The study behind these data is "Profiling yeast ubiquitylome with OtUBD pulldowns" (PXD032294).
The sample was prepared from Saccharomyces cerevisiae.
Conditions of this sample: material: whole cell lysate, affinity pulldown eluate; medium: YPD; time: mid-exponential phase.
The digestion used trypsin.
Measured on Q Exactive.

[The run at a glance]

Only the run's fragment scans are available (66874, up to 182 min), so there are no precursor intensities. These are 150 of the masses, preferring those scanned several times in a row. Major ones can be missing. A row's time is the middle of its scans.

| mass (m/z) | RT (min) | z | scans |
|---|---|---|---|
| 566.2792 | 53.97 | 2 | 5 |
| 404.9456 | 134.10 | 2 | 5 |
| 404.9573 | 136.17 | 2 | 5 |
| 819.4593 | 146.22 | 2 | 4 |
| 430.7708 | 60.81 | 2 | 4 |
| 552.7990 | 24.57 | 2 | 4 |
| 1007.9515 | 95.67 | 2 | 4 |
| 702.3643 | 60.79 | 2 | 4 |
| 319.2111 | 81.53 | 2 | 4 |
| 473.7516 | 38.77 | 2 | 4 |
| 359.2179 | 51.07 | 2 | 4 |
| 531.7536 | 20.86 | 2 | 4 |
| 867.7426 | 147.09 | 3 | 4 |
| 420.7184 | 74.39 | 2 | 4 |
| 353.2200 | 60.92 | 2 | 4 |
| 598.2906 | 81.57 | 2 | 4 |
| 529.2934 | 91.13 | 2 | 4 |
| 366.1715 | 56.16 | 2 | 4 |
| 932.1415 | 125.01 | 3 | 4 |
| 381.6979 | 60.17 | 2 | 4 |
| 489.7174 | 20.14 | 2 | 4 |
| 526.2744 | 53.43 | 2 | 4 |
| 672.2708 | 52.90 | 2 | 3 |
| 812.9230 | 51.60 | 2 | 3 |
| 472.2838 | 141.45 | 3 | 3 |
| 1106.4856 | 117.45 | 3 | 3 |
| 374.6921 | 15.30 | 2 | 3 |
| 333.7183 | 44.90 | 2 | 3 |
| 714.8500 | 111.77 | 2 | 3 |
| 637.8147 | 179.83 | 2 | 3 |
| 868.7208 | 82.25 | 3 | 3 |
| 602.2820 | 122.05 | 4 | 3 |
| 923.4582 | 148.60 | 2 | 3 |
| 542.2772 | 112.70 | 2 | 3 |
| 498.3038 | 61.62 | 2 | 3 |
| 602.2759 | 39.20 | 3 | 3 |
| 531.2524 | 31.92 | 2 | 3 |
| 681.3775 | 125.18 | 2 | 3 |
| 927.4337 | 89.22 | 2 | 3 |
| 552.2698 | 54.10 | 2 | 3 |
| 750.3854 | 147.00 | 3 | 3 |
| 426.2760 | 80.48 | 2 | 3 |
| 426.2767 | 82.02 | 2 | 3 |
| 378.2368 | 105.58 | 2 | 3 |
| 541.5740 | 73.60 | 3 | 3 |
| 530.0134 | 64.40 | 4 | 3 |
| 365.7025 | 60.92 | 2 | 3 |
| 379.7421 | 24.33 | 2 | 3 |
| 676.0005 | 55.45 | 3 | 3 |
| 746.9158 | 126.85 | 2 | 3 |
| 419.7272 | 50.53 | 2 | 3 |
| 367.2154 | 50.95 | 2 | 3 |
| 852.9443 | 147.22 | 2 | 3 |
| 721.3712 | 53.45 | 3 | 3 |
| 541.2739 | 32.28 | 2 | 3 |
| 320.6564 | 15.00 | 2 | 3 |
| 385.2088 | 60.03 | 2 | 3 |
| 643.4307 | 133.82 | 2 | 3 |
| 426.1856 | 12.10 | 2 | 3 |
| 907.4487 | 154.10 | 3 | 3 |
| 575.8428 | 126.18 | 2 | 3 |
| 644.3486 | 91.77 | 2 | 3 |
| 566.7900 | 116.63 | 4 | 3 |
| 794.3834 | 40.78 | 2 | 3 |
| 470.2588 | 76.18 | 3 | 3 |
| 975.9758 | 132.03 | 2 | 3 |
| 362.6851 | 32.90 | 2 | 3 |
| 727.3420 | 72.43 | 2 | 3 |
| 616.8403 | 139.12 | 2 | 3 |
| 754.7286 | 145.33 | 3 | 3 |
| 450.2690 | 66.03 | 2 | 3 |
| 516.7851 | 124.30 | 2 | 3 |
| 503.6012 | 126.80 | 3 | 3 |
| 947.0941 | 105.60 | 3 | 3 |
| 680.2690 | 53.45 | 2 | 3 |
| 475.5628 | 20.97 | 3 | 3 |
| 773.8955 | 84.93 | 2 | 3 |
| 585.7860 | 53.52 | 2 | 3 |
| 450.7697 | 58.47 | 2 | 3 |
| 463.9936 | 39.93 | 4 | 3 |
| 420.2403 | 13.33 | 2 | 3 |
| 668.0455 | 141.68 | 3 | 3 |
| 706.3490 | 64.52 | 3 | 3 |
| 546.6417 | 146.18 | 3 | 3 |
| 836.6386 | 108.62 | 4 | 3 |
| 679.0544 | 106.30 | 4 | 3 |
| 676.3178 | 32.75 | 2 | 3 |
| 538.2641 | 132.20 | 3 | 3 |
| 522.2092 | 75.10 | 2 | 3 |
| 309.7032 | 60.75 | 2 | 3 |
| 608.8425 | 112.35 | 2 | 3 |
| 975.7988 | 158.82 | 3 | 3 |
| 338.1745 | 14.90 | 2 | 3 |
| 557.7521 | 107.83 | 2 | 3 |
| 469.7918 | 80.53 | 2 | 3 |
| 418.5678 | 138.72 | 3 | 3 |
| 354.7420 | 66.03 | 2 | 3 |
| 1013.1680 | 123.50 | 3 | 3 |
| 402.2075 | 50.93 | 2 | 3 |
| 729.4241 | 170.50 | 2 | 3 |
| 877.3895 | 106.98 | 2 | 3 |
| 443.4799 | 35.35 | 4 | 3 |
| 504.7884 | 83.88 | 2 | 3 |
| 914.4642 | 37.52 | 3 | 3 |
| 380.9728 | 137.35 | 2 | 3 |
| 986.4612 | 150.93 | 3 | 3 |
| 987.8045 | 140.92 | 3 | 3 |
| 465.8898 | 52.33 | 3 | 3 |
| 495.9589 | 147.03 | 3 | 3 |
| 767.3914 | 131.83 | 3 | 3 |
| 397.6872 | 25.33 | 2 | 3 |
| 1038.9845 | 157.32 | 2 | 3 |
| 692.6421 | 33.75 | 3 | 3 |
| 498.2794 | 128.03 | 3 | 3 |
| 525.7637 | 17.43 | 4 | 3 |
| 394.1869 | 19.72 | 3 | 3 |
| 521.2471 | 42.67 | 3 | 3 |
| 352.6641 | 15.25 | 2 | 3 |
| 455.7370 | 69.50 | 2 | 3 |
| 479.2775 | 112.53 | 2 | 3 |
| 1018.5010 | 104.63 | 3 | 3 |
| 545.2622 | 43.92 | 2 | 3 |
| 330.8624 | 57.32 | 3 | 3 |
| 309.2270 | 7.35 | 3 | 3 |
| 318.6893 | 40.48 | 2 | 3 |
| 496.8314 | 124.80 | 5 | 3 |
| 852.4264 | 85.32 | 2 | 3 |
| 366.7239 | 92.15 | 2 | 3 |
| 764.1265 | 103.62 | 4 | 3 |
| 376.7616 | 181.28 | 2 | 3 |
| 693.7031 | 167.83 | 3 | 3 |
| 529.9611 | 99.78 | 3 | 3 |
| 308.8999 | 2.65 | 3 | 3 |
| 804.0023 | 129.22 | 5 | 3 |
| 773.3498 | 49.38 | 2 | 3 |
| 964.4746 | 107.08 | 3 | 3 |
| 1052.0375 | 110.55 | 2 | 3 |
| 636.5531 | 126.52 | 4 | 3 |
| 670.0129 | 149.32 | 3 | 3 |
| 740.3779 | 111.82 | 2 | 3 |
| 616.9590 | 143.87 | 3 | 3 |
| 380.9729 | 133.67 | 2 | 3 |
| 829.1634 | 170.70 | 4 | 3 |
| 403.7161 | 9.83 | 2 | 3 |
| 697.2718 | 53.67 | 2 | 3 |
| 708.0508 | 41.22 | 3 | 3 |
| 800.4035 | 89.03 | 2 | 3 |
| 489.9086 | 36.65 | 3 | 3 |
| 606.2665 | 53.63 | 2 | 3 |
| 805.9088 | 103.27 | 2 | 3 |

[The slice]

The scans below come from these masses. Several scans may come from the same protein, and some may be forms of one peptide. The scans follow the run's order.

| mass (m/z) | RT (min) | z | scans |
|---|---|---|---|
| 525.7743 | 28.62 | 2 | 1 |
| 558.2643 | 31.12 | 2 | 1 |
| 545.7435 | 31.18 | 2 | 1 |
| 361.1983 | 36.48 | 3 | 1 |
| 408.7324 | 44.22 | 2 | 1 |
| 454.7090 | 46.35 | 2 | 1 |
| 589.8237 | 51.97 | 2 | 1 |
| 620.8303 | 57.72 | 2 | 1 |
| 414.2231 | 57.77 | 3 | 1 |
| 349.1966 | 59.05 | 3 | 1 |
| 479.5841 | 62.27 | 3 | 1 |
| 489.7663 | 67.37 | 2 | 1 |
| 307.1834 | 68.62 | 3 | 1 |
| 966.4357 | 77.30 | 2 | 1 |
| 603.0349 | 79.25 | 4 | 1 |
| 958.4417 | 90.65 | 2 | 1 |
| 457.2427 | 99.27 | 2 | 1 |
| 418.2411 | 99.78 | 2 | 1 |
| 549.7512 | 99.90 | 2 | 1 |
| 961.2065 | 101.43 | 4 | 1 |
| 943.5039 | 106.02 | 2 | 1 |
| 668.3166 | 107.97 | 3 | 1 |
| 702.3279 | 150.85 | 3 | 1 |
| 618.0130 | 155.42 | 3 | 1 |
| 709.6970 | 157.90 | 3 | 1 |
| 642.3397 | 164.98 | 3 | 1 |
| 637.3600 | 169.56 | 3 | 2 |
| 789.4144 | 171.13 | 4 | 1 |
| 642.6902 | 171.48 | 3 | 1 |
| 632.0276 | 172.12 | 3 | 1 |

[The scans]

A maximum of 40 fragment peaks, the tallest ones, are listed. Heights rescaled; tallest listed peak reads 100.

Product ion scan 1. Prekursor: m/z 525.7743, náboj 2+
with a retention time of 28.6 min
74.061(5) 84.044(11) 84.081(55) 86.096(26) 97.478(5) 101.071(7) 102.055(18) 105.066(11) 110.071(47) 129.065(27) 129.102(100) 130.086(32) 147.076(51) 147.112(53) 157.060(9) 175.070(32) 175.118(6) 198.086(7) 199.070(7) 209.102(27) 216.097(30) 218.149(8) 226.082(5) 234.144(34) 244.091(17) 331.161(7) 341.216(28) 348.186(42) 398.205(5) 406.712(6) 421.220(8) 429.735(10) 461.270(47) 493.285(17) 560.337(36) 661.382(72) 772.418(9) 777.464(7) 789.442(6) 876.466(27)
Assignments: y(1) +K (147.112), y(2) +S (234.144), y(3) +N (348.186), y(4) +I (461.270), y(5) +V (560.337), y(6) +T (661.382), y(7) +Q (789.442), y(8) +S (876.466), b(2) +SS (175.070), y(1)-H2O (129.102), y(1)-NH3 (130.086), y(3)-NH3 (331.161), y(7)-NH3 (772.418), y(8)-H2O++ (429.735), b(2)-H2O (157.060), b(3)-H2O (244.091), a(2) (147.076), internal SQ-H2O (198.086), internal SQ (216.097), Imm-T (74.061), Imm-Q-NH3 (84.044), Imm-K-NH3 (84.081), Imm-L/I (86.096), Imm-Q (101.071)
ID: SSSQTVINSK
How sure: very strong, 99%

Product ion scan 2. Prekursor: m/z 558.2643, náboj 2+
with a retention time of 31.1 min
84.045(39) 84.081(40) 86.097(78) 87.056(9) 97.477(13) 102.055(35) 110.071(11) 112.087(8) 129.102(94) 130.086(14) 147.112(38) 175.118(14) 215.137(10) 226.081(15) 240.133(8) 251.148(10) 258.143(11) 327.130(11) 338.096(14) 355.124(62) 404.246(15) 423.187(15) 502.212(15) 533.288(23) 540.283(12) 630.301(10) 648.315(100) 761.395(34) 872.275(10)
Assignments: y(1) +K (147.112), y(3) +KE (404.246), y(4) +E (533.288), y(5) +D (648.315), y(6) +I (761.395), b(2) +[Gln->pyro-Glu]-QN (226.081), b(3) +E (355.124), y(1)-H2O (129.102), y(1)-NH3 (130.086), y(2)-H2O (258.143), y(5)-H2O (630.301), b(3)-NH3 (338.096), a(1) (84.045), a(3) (327.130), internal DEKE (502.212), Imm-K-NH3 (84.081), Imm-L/I (86.097), Imm-N (87.056), Imm-E (102.055)
ID: [Gln->pyro-Glu]-QNEIDEKEK
How sure: very strong, 99%

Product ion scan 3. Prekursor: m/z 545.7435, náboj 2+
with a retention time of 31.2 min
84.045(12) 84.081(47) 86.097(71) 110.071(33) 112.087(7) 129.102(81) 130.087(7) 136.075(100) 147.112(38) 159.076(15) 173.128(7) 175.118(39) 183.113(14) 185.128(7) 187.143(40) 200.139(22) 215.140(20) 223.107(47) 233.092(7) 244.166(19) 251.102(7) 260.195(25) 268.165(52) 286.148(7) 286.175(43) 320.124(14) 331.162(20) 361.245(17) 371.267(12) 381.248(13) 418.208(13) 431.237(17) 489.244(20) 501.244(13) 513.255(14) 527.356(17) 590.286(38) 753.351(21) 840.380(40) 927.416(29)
Assignments: y(1) +R (175.118), y(3) +QD (418.208), y(4) +A (489.244), y(5) +T (590.286), y(6) +Y (753.351), y(7) +S (840.380), y(8) +S (927.416), b(2) +YS (251.102), b(2)-H2O (233.092), b(3)-H2O (320.124), a(2) (223.107), Imm-Q-NH3 (84.045), Imm-R-NH3 (112.087), Imm-Y (136.075)
ID: YSSYTAQDR
How sure: very strong, 99%

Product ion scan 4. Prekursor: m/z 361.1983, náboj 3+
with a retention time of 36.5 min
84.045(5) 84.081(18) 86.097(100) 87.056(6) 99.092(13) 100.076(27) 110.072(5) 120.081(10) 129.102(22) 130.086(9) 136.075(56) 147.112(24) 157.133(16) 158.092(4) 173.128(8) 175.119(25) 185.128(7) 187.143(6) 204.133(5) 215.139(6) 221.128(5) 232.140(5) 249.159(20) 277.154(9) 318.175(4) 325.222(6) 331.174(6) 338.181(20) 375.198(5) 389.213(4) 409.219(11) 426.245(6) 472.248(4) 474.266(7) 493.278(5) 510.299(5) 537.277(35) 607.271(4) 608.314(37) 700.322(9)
Assignments: y(1) +R (175.119), y(2) +Y (338.181), y(3) +A (409.219), b(3) +KPV (325.222), b(5) +AN (510.299), y(1)-NH3 (158.092), b(5)-NH3 (493.278), Imm-K-NH3 (84.081), Imm-N (87.056), Imm-Y (136.075)
ID: KPVANYAYR
How sure: very strong, 99%

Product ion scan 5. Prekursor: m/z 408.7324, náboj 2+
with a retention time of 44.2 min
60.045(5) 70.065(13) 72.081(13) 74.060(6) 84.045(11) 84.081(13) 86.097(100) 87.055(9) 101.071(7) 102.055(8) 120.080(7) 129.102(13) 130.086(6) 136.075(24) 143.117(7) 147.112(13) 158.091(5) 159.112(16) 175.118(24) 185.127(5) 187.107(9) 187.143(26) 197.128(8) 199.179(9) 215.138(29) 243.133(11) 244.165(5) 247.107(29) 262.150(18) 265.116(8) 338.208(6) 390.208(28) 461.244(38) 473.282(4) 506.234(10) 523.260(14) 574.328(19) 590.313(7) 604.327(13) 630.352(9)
Assignments: y(1) +R (175.118), y(2) +S (262.150), y(4) +GA (390.208), y(5) +A (461.244), y(6) +L (574.328), b(2) +EL (243.133), y(1)-NH3 (158.091), b(3)-H2O (338.208), a(1) (102.055), a(2) (215.138), internal LA (185.127), Imm-S (60.045), Imm-E-H2O (84.045), Imm-L/I (86.097)
ID: ELLAGASR
How sure: very strong, 98%

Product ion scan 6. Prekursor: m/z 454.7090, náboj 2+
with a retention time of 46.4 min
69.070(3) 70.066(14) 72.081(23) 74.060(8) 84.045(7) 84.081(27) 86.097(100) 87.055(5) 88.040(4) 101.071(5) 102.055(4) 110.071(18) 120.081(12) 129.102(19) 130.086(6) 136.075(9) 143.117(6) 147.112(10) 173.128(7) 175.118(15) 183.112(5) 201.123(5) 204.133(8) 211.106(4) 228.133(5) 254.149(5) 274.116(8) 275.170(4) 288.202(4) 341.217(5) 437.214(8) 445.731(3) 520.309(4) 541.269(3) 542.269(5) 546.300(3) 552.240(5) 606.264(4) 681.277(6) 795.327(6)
Assignments: y(1) +R (175.118), y(3) +FD (437.214), y(4) +D (552.240), y(5) +E (681.277), y(6) +N (795.327), b(2) +LN (228.133), b(2)-NH3 (211.106), Imm-E-H2O (84.045), Imm-L/I (86.097), Imm-N (87.055), Imm-D (88.040), Imm-E (102.055), Imm-F (120.081)
ID: LNEDFDR
How sure: very strong, 99%

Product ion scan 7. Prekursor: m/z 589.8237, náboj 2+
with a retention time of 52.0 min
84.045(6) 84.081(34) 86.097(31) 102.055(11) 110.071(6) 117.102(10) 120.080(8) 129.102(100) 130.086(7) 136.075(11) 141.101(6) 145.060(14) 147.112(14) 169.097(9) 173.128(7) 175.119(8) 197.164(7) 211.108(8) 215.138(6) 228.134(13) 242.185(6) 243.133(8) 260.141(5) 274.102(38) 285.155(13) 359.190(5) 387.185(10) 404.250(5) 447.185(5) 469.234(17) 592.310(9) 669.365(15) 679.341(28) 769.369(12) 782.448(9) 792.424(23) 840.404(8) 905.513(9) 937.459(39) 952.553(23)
Assignments: y(1) +K (147.112), y(4) +VTG (404.250), y(7) +YDS (769.369), y(8) +A (840.404), y(9) +P (937.459), y(9)++ (469.234), b(2) +KI (242.185), y(1)-H2O (129.102), y(1)-NH3 (130.086), internal PAYD (447.185), Imm-K-NH3 (84.081), Imm-L/I (86.097), Imm-Y (136.075)
ID: KIPAYDSVTGK
How sure: very strong, 99%
Probable co-eluting peptide: SGELLSGEMKK/2 at m/z 589.81, with b(2) (145.060), b(3) (274.102), b(4) (387.185), y(5) (592.310), y(6) (679.341), y(7) (792.424), y(8) (905.513)

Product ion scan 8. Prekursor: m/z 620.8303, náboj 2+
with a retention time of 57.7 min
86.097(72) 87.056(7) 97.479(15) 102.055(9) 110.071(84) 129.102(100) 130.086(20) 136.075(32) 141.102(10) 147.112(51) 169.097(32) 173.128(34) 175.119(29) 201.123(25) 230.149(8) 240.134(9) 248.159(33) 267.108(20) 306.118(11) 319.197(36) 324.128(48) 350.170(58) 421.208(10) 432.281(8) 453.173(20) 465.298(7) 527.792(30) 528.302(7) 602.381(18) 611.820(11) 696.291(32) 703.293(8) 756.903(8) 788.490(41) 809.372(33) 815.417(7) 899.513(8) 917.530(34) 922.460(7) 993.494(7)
Assignments: y(1) +K (147.112), y(2) +T (248.159), y(3) +A (319.197), y(4) +I (432.281), y(6) +GL (602.381), y(8) +SV (788.490), y(9) +E (917.530), y(10)++ +H (527.792), b(3) +DAH (324.128), b(4) +E (453.173), b(7) +SVG (696.291), b(8) +L (809.372), b(9) +I (922.460), b(10) +A (993.494), y(1)-H2O (129.102), y(1)-NH3 (130.086), y(2)-H2O (230.149), y(9)-H2O (899.513), b(3)-H2O (306.118), p-H2O++ (611.820), internal HE (267.108), Imm-L/I (86.097), Imm-E (102.055), Imm-H (110.071)
ID: DAHESVGLIATK
How sure: very strong, 99%

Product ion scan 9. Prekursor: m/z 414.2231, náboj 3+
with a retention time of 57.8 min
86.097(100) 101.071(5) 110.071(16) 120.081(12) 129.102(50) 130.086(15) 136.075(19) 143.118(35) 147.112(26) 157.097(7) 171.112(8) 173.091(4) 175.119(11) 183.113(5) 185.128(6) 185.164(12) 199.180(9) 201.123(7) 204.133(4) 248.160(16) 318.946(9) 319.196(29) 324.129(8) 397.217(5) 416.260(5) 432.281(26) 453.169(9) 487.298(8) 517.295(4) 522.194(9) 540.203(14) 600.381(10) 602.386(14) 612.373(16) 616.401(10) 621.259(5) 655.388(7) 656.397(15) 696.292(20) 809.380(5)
Same neutral mass as scan 8, in a different charge state and at about the same time. The peaks in common include scan 8's b(4), b(7), b(8), y(1), y(2), y(3), y(4) and y(6).
Assignments: y(1) +K (147.112), y(2) +T (248.160), y(3) +A (319.196), y(4) +I (432.281), y(6) +GL (602.386), b(3) +DAH (324.129), b(4) +E (453.169), b(5) +S (540.203), b(7) +VG (696.292), b(8) +L (809.380), y(1)-H2O (129.102), y(1)-NH3 (130.086), b(5)-H2O (522.194), b(6)-H2O (621.259), internal GL-CO (143.118), internal VG (157.097), internal GL (171.112), internal AT (173.091), internal IA (185.128), Imm-L/I (86.097), Imm-H (110.071)
ID: DAHESVGLIATK
How sure: very strong, 99%

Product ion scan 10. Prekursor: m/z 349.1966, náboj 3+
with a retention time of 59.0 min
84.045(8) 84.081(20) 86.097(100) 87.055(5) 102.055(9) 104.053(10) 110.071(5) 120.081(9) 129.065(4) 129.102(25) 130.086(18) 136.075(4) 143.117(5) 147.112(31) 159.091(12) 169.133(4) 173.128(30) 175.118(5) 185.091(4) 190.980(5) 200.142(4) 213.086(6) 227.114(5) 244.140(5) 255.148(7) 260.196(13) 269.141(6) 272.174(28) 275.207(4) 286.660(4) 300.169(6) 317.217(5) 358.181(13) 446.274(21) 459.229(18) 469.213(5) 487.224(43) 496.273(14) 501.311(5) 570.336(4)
Assignments: y(1) +K (147.112), y(2) +I (260.196), y(3) +W (446.274), b(2) +SR (244.140), b(3) +N (358.181), b(4) +E (487.224), y(1)-H2O (129.102), y(1)-NH3 (130.086), b(2)-NH3 (227.114), b(4)-H2O (469.213), a(4) (459.229), internal IW-CO (272.174), internal IW (300.169), Imm-E-H2O (84.045), Imm-K-NH3 (84.081), Imm-L/I (86.097), Imm-N (87.055), Imm-E (102.055), Imm-W (159.091)
ID: SRNEIWIK
How sure: very strong, 99%

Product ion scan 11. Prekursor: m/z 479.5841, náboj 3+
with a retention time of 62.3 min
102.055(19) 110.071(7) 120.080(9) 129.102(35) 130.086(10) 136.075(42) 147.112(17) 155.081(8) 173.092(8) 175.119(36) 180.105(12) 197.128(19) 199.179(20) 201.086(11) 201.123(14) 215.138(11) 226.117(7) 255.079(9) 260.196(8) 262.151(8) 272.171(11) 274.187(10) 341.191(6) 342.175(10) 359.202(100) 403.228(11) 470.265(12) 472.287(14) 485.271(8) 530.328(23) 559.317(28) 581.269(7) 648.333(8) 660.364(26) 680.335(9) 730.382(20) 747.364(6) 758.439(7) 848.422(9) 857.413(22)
Assignments: y(1) +R (175.119), y(2) +S (262.151), y(3) +P (359.202), y(3)++ (180.105), y(4) +I (472.287), y(5) +S (559.317), y(6) +T (660.364), b(4) (485.271), b(5) +Y (648.333), y(3)-H2O (341.191), y(3)-NH3 (342.175), b(2)-H2O (226.117), internal SI (201.123), Imm-E (102.055), Imm-Y (136.075)
ID: DKLQYETSIPSR
How sure: very strong, 99%

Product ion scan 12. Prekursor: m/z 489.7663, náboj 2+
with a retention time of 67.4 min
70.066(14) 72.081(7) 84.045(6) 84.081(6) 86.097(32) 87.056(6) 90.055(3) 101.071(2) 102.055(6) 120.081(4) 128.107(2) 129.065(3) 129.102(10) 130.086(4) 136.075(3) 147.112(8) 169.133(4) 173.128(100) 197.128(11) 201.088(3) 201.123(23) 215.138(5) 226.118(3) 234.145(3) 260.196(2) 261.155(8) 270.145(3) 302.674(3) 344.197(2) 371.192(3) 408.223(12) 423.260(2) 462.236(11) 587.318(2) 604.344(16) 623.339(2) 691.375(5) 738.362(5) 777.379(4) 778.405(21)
Assignments: y(1) +K (147.112), y(2) +N (261.155), y(3) +F (408.223), y(5) +PV (604.344), y(5)++ (302.674), y(6) +S (691.375), y(7) +S (778.405), b(2) +SL (201.123), y(1)-H2O (129.102), y(1)-NH3 (130.086), y(5)-NH3 (587.318), b(3)-H2O (270.145), a(2) (173.128), internal PV-CO (169.133), internal PV (197.128), internal PVF (344.197), internal SSPV (371.192), Imm-P (70.066), Imm-V (72.081), Imm-K-NH3 (84.081), Imm-L/I (86.097), Imm-N (87.056), Imm-F (120.081)
ID: SLSSPVFNK
How sure: very strong, 99%

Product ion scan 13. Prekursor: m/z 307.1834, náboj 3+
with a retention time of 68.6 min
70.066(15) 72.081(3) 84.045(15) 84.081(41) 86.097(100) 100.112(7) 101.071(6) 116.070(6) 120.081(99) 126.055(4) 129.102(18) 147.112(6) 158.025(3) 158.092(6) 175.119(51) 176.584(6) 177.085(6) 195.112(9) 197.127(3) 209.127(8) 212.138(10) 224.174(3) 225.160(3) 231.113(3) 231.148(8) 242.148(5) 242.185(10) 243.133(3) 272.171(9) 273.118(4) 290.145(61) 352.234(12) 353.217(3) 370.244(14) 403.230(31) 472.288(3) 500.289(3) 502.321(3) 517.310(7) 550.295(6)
Assignments: y(1) +R (175.119), y(2) +D (290.145), y(3) +L (403.230), y(4) +F (550.295), b(2) +KL (242.185), b(3) +Q (370.244), b(4) +F (517.310), y(1)-NH3 (158.092), y(2)-NH3 (273.118), b(2)-H2O (224.174), b(2)-NH3 (225.160), b(3)-H2O (352.234), b(3)-NH3 (353.217), b(4)-NH3 (500.289), internal LQ (242.148), Imm-Q-NH3 (84.045), Imm-K-NH3 (84.081), Imm-L/I (86.097), Imm-Q (101.071), Imm-F (120.081)
ID: KLQFLDR
How sure: very strong, 99%

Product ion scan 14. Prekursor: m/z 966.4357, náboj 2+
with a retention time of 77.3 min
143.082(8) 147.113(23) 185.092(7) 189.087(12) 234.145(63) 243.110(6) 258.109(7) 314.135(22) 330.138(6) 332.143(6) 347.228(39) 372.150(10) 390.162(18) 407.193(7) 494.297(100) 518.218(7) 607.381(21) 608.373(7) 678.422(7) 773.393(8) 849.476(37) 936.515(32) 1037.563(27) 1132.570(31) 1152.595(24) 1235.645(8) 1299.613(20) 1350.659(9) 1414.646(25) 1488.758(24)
Assignments: y(1) +K (147.113), y(2) +S (234.145), y(3) +L (347.228), y(4) +F (494.297), y(5) +I (607.381), y(6) +A (678.422), y(8) +GN (849.476), y(9) +S (936.515), y(10) +T (1037.563), y(11) +D (1152.595), y(13) +DM[Oxidation] (1414.646), b(2) +ST (189.087), b(4) +SN (390.162), b(5) +Q (518.218), y(13)-CH4SO (1350.659), b(3)-H2O (258.109), b(4)-H2O (372.150), internal NQ (243.110), internal SNQ (330.138)
ID: STSNQDM[Oxidation]DTSGNAIFLSK
How sure: very strong, 99%

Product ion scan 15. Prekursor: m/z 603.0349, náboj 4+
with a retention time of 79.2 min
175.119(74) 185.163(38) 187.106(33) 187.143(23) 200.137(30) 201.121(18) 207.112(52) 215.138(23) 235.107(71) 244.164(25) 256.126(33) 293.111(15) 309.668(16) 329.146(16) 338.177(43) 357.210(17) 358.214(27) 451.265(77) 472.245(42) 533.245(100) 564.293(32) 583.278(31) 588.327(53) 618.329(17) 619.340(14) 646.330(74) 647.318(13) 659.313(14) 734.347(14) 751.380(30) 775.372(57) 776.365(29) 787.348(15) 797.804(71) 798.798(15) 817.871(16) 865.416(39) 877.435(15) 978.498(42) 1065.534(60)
Assignments: y(1) +R (175.119), y(2) +Y (338.177), y(3) +I (451.265), y(4) +H (588.327), y(5) +Y (751.380), y(6) +N (865.416), y(7) +L (978.498), y(8) +S (1065.534), y(10)++ +DH (659.313), y(13)++ +TSE (817.871), b(4) (533.245), b(5) +I (646.330), b(6) +E (775.372), y(5)-NH3 (734.347), a(5) (618.329), internal SL (201.121)
ID: FRDNIETSEDHSLNYHIYR
How sure: very strong, 99%

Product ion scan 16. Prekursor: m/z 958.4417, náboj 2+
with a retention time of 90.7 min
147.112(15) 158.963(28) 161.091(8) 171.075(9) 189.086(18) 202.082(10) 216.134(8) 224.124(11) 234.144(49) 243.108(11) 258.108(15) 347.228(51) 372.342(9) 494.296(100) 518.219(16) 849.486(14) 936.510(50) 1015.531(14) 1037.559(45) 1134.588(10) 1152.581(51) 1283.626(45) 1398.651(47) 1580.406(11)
Against scan 14, the neutral mass is about 15.99 Da lighter. Shared peaks include that scan's y(1), y(2), y(3), y(4), y(8), y(9), y(10) and y(11). Shifted by that mass: scan 14's y(13) to 1398.651.
Assignments: y(1) +K (147.112), y(2) +S (234.144), y(3) +L (347.228), y(4) +F (494.296), y(8) (849.486), y(9) +S (936.510), y(10) +T (1037.559), y(11) +D (1152.581), y(12) +M (1283.626), y(13) +D (1398.651), b(2) +ST (189.086), b(5) +SNQ (518.219), y(2)-H2O (216.134), b(2)-H2O (171.075), b(3)-H2O (258.108), a(2) (161.091), internal SN (202.082), internal NQ (243.108)
ID: STSNQDMDTSGNAIFLSK
How sure: very strong, 99%

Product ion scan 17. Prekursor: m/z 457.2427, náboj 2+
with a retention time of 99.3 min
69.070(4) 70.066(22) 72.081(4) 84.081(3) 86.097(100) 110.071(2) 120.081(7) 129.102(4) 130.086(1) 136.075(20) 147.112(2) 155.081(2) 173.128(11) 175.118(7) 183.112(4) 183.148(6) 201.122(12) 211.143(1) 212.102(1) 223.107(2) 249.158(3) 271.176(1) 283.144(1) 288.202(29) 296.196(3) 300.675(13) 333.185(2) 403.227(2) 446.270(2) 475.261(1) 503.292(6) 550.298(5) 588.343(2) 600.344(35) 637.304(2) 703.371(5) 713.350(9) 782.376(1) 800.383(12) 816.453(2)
Assignments: y(1) +R (175.118), y(2) +I (288.202), y(3) +D (403.227), y(4) +F (550.298), y(5) +Y (713.350), y(6) +S (800.383), b(2) +IS (201.122), y(2)-NH3 (271.176), y(6)-H2O (782.376), b(2)-H2O (183.112), a(2) (173.128), Imm-L/I (86.097), Imm-F (120.081), Imm-Y (136.075)
ID: ISYFDIR
How sure: very strong, 99%

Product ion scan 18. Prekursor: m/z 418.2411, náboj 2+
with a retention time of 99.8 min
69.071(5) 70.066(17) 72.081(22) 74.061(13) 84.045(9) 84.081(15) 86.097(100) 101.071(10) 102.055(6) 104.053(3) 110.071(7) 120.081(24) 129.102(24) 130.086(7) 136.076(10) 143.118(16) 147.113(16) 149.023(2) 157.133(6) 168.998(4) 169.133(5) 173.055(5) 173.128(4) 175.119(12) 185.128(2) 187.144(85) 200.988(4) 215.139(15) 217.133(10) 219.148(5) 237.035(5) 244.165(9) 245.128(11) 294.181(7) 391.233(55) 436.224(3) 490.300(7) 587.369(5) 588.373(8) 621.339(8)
Assignments: y(1) +K (147.113), y(2) +F (294.181), y(3) +P (391.233), y(4) +V (490.300), y(5) +M (621.339), b(2) +TL (215.139), y(1)-H2O (129.102), y(1)-NH3 (130.086), a(1) (74.061), a(2) (187.144), internal PF-CO (217.133), internal PF (245.128), Imm-P (70.066), Imm-V (72.081), Imm-K-NH3 (84.081), Imm-L/I (86.097), Imm-M (104.053), Imm-F (120.081)
ID: TLMVPFK
How sure: very strong, 99%

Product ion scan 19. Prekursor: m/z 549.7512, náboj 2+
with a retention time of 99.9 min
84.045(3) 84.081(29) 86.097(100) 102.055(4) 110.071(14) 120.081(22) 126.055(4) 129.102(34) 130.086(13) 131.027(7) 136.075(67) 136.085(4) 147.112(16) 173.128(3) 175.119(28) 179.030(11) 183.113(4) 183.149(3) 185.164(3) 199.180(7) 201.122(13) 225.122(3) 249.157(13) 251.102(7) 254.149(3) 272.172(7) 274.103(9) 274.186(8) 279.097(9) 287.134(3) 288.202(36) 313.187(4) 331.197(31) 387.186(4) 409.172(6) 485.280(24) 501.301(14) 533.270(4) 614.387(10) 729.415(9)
Assignments: y(1) +K (147.112), y(3) +PS (331.197), y(5) +GL (501.301), y(6) +I (614.387), y(7) +D (729.415), y(1)-H2O (129.102), y(1)-NH3 (130.086), y(3)-H2O (313.187), a(2) (179.030), internal YD-CO (251.102), internal YD (279.097), Imm-K-NH3 (84.081), Imm-L/I (86.097), Imm-Y (136.075)
ID: GC[Methylthio]YDIGLPSK
How sure: very strong, 99%

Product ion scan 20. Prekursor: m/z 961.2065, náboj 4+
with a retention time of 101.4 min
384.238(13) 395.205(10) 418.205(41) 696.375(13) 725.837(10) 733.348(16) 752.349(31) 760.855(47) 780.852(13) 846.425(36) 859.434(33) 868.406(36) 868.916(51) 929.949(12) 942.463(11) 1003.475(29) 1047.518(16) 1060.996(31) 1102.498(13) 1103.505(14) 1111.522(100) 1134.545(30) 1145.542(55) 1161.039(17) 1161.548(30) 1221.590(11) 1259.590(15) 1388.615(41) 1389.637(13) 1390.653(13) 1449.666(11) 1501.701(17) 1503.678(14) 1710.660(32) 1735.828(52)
Assignments: y(3) +ENR (418.205), y(6) +SLD (733.348), y(7) +L (846.425), y(10) +PSD (1145.542), y(11) +N (1259.590), y(12) +E (1388.615), y(13) +I (1501.701), y(15) +PH (1735.828), y(15)++ (868.406), y(18)++ +GNV (1003.475), y(19)++ +N[Deamidated] (1060.996), y(20)++ +T (1111.522), y(21)++ +V (1161.039), b(4) (384.238), b(7) +PNT (696.375), b(8) +Y (859.434), b(10) +TS (1047.518), b(11) +S (1134.545), b(12) +S (1221.590), b(14) +NN (1449.666), b(15)++ +A (760.855), y(20)-H2O++ (1102.498), b(9)-H2O (942.463), b(15)-NH3 (1503.678), b(15)-NH3++ (752.349), b(23)-H2O++ (1161.548)
ID: GGIRPNTYTSSSNNAVTN[Deamidated]GNVPHIENPSDLSLDENR via the M+1 peak
How sure: strong, 90%

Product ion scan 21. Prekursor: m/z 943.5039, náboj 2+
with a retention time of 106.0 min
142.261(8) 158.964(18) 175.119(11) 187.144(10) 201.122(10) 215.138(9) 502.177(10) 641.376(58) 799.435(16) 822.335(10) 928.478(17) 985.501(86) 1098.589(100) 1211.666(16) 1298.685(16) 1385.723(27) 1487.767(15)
Assignments: y(1) +R (175.119), y(5) (641.376), y(7) +SA (799.435), y(8) +E (928.478), y(9) +G (985.501), y(10) +L (1098.589), y(11) +I (1211.666), y(12) +S (1298.685), y(13) +S (1385.723), b(2) +SL (201.122)
ID: SLQATSSILGESAPQLQR
How sure: very strong, 99%

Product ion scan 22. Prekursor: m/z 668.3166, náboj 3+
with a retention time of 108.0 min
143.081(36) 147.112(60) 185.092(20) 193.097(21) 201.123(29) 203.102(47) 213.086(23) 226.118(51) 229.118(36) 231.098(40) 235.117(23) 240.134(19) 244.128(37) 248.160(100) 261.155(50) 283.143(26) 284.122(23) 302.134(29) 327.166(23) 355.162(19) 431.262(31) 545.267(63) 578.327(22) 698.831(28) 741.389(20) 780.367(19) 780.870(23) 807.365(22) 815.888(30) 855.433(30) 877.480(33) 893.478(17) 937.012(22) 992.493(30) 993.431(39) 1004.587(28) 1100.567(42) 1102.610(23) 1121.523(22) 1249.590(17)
Assignments: y(1) +K (147.112), y(2) +N (261.155), y(4) +GL (431.262), y(5) +F (578.327), y(6) +Y (741.389), y(7) +N (855.433), y(8) +H (992.493), y(9) +E (1121.523), y(10) +Q (1249.590), y(11)++ +F (698.831), y(12)++ +Y (780.367), y(13)++ +A (815.888), b(2) +AA (143.081), b(3) +T (244.128), y(13)-NH3++ (807.365), b(3)-H2O (226.118), b(4)-H2O (355.162), b(9)-H2O (993.431), internal TE-CO (203.102), internal TE-H2O (213.086), internal TE (231.098), internal ATE-H2O (284.122), internal ATE (302.134), y(12)++ M+1 (780.870)
ID: AATEAYFQEHNYFGLNK
How sure: very strong, 99%

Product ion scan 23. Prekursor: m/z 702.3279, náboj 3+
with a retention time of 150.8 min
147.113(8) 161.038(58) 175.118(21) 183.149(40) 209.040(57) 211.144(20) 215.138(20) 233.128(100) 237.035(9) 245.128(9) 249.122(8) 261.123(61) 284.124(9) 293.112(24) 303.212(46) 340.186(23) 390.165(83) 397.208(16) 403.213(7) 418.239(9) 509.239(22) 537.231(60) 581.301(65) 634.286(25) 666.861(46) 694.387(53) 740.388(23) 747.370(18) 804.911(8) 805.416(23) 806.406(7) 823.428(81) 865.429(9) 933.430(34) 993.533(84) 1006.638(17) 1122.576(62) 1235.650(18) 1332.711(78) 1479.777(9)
Assignments: y(1) +K (147.113), y(2) +R (303.212), y(3) +D (418.239), y(4) +Y (581.301), y(5) +I (694.387), y(6) +E (823.428), y(8) +GI (993.533), y(9) +E (1122.576), y(10) +I (1235.650), y(11) +P (1332.711), y(11)++ (666.861), y(12) +F (1479.777), y(12)++ (740.388), y(13)++ +E (804.911), b(2) +SC[Methylthio] (237.035), y(6)-H2O (805.416), y(6)-NH3 (806.406), y(6)-H2O++ (403.213), a(2) (209.040), internal PI-CO (183.149), internal PI (211.144), internal PY-CO (233.128), internal FP (245.128), internal PY (261.123), internal YE (293.112), internal PIE (340.186), internal PYE (390.165), internal PIEG (397.208), internal PYEF (537.231), internal PYEFP (634.286), internal PYEFPI (747.370)
ID: SC[Methylthio]PYEFPIEGIEIYDRK
How sure: very strong, 99%

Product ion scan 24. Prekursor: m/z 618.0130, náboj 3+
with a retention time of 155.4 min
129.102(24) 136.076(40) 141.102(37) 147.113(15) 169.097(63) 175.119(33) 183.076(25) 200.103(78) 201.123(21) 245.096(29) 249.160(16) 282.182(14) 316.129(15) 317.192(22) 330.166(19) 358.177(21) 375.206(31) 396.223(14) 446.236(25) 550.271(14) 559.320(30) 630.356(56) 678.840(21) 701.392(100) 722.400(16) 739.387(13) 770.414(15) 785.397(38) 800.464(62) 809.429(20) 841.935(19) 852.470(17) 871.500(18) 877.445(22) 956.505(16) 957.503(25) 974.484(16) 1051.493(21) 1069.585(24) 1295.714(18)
Assignments: y(1) +K (147.113), y(3) +PM (375.206), y(6) +PHL (722.400), y(7) +S (809.429), y(9) +FI (1069.585), b(2) +AQ (200.103), y(1)-H2O (129.102), y(3)-NH3 (358.177), b(2)-NH3 (183.076)
ID: AQLPM[Oxidation]LLFISPHLPMK
How sure: strong, 90%

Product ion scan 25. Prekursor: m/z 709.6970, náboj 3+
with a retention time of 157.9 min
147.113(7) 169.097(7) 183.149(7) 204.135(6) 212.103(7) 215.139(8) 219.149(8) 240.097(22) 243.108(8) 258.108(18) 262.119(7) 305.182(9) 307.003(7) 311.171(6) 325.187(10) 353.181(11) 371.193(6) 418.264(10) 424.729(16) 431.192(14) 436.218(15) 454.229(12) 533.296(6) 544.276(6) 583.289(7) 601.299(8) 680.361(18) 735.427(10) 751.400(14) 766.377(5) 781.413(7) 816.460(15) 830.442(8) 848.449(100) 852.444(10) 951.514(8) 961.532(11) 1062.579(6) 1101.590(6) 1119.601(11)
Assignments: y(1) +K (147.113), y(2) +G (204.135), y(3) +T (305.182), y(4) +L (418.264), y(5) +D (533.296), y(6) +F (680.361), y(7) +A (751.400), y(8) +P (848.449), y(8)++ (424.729), y(9) +L (961.532), y(10) +T (1062.579), y(11) +G (1119.601), b(2) +EQ (258.108), b(3) +I (371.193), b(6) +TFF (766.377), y(8)-H2O (830.442), y(11)-H2O (1101.590), b(2)-H2O (240.097), b(3)-H2O (353.181), b(4)-H2O (454.229), b(5)-H2O (601.299), internal PA (169.097), internal IT (215.139), internal NQ (243.108), internal FN (262.119), internal PAFD (431.192), internal PAFDL (544.276)
ID: EQITFFNQGTLPAFDLTGK
How sure: very strong, 99%

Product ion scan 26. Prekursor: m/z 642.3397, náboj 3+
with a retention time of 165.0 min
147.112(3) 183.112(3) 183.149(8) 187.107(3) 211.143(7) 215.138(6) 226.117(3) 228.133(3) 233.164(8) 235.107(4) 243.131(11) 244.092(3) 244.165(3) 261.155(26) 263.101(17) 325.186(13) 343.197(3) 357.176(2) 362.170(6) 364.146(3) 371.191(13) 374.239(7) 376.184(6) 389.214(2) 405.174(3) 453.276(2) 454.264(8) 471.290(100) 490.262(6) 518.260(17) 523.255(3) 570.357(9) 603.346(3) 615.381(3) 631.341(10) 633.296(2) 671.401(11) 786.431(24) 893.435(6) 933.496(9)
Assignments: y(1) +K (147.112), y(2) +N (261.155), y(3) +L (374.239), y(4) +P (471.290), y(5) +V (570.357), y(6) +T (671.401), y(7) +D (786.431), y(8) +F (933.496), b(2) +LE (243.131), b(3) +Q (371.191), b(4) +F (518.260), b(5) +I (631.341), b(7) +FD (893.435), y(4)-H2O (453.276), y(4)-NH3 (454.264), a(2) (215.138), a(3) (343.197), a(4) (490.262), a(5) (603.346), internal PL-CO (183.149), internal PL (211.143), internal LN (228.133), internal FD-CO (235.107), internal FD (263.101), internal PLN (325.186), internal FDV (362.170), internal FDT (364.146), internal IFD (376.184), internal QFI (389.214), internal EQF (405.174), internal FIFD (523.255)
ID: LEQFIFDVFDTVPLNK
How sure: very strong, 99%

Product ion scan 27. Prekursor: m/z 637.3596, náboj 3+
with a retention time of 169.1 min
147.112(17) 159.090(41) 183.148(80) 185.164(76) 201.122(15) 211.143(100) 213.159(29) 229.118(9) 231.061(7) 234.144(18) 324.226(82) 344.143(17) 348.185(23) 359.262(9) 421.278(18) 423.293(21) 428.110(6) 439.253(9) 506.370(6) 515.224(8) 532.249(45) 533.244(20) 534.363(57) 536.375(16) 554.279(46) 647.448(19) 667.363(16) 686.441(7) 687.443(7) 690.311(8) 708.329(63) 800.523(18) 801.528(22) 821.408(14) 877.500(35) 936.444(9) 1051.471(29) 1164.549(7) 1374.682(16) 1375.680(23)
Assignments: y(1) +K (147.112), y(2) +S (234.144), y(3) +N (348.185), y(6) +ASW[Oxidation] (708.329), y(7) +L (821.408), y(8) +D (936.444), y(9) +D (1051.471), y(10) +I (1164.549), y(12) +PL (1374.682), b(2) +VL (213.159), b(4) +PI (423.293), b(5) +L (536.375), y(4)-H2O (532.249), y(6)-H2O (690.311), a(2) (185.164), internal LP-CO (183.148), internal ID-CO (201.122), internal LP (211.143), internal ID (229.118), internal DD (231.061), internal LPI (324.226), internal IDD (344.143), internal PILP (421.278), internal PLID (439.253), internal PILPL (534.363), internal PLIDD (554.279), internal PILPLI (647.448), internal PLIDDL (667.363), Imm-W (159.090), y(12) M+1 (1375.680)
ID: VLPILPLIDDLASW[Oxidation]NSK
How sure: moderate, 70%

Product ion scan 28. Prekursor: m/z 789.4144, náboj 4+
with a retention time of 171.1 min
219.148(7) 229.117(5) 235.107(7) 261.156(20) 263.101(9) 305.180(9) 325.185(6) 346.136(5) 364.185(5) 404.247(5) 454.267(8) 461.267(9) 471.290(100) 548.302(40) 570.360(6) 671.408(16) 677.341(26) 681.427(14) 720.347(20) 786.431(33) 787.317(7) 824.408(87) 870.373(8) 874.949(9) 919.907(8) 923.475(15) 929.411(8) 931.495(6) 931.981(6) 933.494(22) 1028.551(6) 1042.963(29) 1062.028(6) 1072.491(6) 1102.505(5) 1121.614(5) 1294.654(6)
Relative to scan 26, this peptide measures about 1229.63 Da heavier. Recurring here: scan 26's y(2), y(4), y(5), y(6), y(7) and y(8).
Assignments: y(2) +NK (261.156), y(4) +PL (471.290), y(5) +V (570.360), y(6) +T (671.408), y(7) +D (786.431), y(8) +F (933.494), y(11) +FDV (1294.654), b(6) (720.347), b(18)++ (1062.028), y(4)-NH3 (454.267), internal FD-CO (235.107), internal FD (263.101), internal PLN (325.185)
ID: YTKPTEPN[Deamidated]GIKLEQFIFDVFDTVPLNK
How sure: strong, 85%
Competing matches: YTKPTEPNGIKLEQ[Deamidated]FIFDVFDTVPLNK - very weak, 5%

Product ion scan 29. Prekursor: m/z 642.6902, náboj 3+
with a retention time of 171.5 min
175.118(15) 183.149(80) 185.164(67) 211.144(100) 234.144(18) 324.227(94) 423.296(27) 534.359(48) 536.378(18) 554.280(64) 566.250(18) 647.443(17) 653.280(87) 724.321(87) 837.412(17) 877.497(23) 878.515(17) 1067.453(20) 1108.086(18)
Assignments: y(2) +SK (234.144), y(4) +W[Dioxidation]N (566.250), y(5) +S (653.280), y(6) +A (724.321), y(7) +L (837.412), y(9) +DD (1067.453), b(4) (423.296), b(5) +L (536.378), a(2) (185.164), internal LP-CO (183.149), internal LP (211.144), internal LPI (324.227), internal PILPL (534.359), internal PLIDD (554.280), internal PILPLI (647.443)
ID: VLPILPLIDDLASW[Dioxidation]NSK
How sure: strong, 85%

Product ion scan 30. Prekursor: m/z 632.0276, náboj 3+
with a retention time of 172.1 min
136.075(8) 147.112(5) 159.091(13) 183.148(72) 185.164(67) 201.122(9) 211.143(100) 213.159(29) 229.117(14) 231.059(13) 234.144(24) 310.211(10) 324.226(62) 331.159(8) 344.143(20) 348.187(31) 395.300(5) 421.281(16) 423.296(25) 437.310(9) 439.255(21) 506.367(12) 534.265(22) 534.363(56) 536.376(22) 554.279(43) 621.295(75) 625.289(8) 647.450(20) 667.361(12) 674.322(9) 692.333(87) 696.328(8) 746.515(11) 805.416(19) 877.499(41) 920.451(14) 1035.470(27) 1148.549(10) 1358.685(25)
Relative to scan 29, this peptide measures about 31.99 Da lighter. Recurring here: that scan's b(4), b(5) and y(2). Moved by the same mass: that scan's y(4) to 534.265, y(5) to 621.295, y(6) to 692.333, y(7) to 805.416, y(9) to 1035.470.
Assignments: y(1) +K (147.112), y(2) +S (234.144), y(3) +N (348.187), y(4) +W (534.265), y(5) +S (621.295), y(6) +A (692.333), y(7) +L (805.416), y(8) +D (920.451), y(9) +D (1035.470), y(10) +I (1148.549), y(12) +PL (1358.685), b(2) +VL (213.159), b(3) +P (310.211), b(4) +I (423.296), b(5) +L (536.376), b(7) +PL (746.515), y(3)-NH3 (331.159), y(6)-H2O (674.322), a(2) (185.164), a(4) (395.300), internal LP-CO (183.148), internal ID-CO (201.122), internal LP (211.143), internal ID (229.117), internal DD (231.059), internal LPI (324.226), internal IDD (344.143), internal PILP (421.281), internal LPIL (437.310), internal PLID (439.255), internal PILPL (534.363), internal PLIDD (554.279), internal PILPLI (647.450), internal PLIDDL (667.361), Imm-W (159.091)
ID: VLPILPLIDDLASWNSK
How sure: very strong, 99%

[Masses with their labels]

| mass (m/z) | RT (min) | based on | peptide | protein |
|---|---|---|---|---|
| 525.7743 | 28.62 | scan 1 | SSSQTVINSK | NAB6 |
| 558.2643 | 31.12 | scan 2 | [Gln->pyro-Glu]-QNEIDEKEK | NAB6 |
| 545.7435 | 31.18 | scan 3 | YSSYTAQDR | FKH1 |
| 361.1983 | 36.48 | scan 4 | KPVANYAYR | NAB6 |
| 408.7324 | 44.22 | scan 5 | ELLAGASR | ENP1 |
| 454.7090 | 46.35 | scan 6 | LNEDFDR | QRI1 |
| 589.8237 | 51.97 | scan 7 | KIPAYDSVTGK | QRI1 |
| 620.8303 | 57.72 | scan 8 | DAHESVGLIATK | QRI1 |
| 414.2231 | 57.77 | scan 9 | DAHESVGLIATK | QRI1 |
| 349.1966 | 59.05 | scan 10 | SRNEIWIK | HIS4 |
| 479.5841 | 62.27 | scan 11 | DKLQYETSIPSR | ART5 |
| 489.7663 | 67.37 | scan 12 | SLSSPVFNK | ART5 |
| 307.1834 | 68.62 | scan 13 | KLQFLDR | NAB6 |
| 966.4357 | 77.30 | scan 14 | STSNQDM[Oxidation]DTSGNAIFLSK | ART5 |
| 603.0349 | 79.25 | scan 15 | FRDNIETSEDHSLNYHIYR | ENP1 |
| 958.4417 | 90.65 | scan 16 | STSNQDMDTSGNAIFLSK | ART5 |
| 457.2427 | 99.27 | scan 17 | ISYFDIR | ART5 |
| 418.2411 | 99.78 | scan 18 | TLMVPFK | YHI9 |
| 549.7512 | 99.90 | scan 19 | GC[Methylthio]YDIGLPSK | QRI1 |
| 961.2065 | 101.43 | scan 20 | GGIRPNTYTSSSNNAVTN[Deamidated]GNVPHIENPSDLSLDENR via the M+1 peak | FKH1 |
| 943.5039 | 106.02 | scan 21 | SLQATSSILGESAPQLQR | FKH1 |
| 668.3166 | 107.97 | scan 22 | AATEAYFQEHNYFGLNK | QRI1 |
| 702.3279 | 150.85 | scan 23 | SC[Methylthio]PYEFPIEGIEIYDRK | RPC11 |
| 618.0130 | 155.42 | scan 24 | AQLPM[Oxidation]LLFISPHLPMK | ART5 |
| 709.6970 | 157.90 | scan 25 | EQITFFNQGTLPAFDLTGK | QRI1 |
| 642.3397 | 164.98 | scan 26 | LEQFIFDVFDTVPLNK | QRI1 |
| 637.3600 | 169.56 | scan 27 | VLPILPLIDDLASW[Oxidation]NSK (uncertain) | HIS4, if the peptide is right |
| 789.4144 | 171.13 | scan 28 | YTKPTEPN[Deamidated]GIKLEQFIFDVFDTVPLNK | QRI1 |
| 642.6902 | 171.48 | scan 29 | VLPILPLIDDLASW[Dioxidation]NSK | HIS4 |
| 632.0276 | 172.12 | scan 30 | VLPILPLIDDLASWNSK | HIS4 |

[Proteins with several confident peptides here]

- Scans 1, 2, 4 and 13: 4 peptides of RNA-binding protein NAB6 (NAB6, Q03735). These scans cover residues 8-16, 370-376, 895-903 and 1016-1025 of its 1134 residues.
- Scans 3, 20 and 21: 3 peptides of Fork head protein homolog 1 (FKH1, P40466). These scans cover residues 14-22, 265-300 and 440-457 of its 484 residues.
- Scans 5 and 15: 2 peptides of Essential nuclear protein 1 (ENP1, P38333). These scans cover residues 287-305 and 459-466 of its 483 residues.
- Scans 6, 7, 8, 9, 19, 22, 25, 26 and 28: 8 peptides of UDP-N-acetylglucosamine pyrophosphorylase (QRI1, P43123). These scans cover residues 124-133, 170-205, 234-240, 283-294 and 356-393 of its 477 residues.
- Scans 10, 29 and 30: 2 peptides of Histidine biosynthesis trifunctional protein (HIS4, P00815). These scans cover residues 2-18 and 189-196 of its 799 residues. Scan 27 may belong here too.
- Scans 11, 12, 14, 16, 17 and 24: 5 peptides of Arrestin-related trafficking adapter 5 (ART5, P53244). These scans cover residues 22-28, 137-154, 156-164, 334-345 and 464-479 of its 586 residues.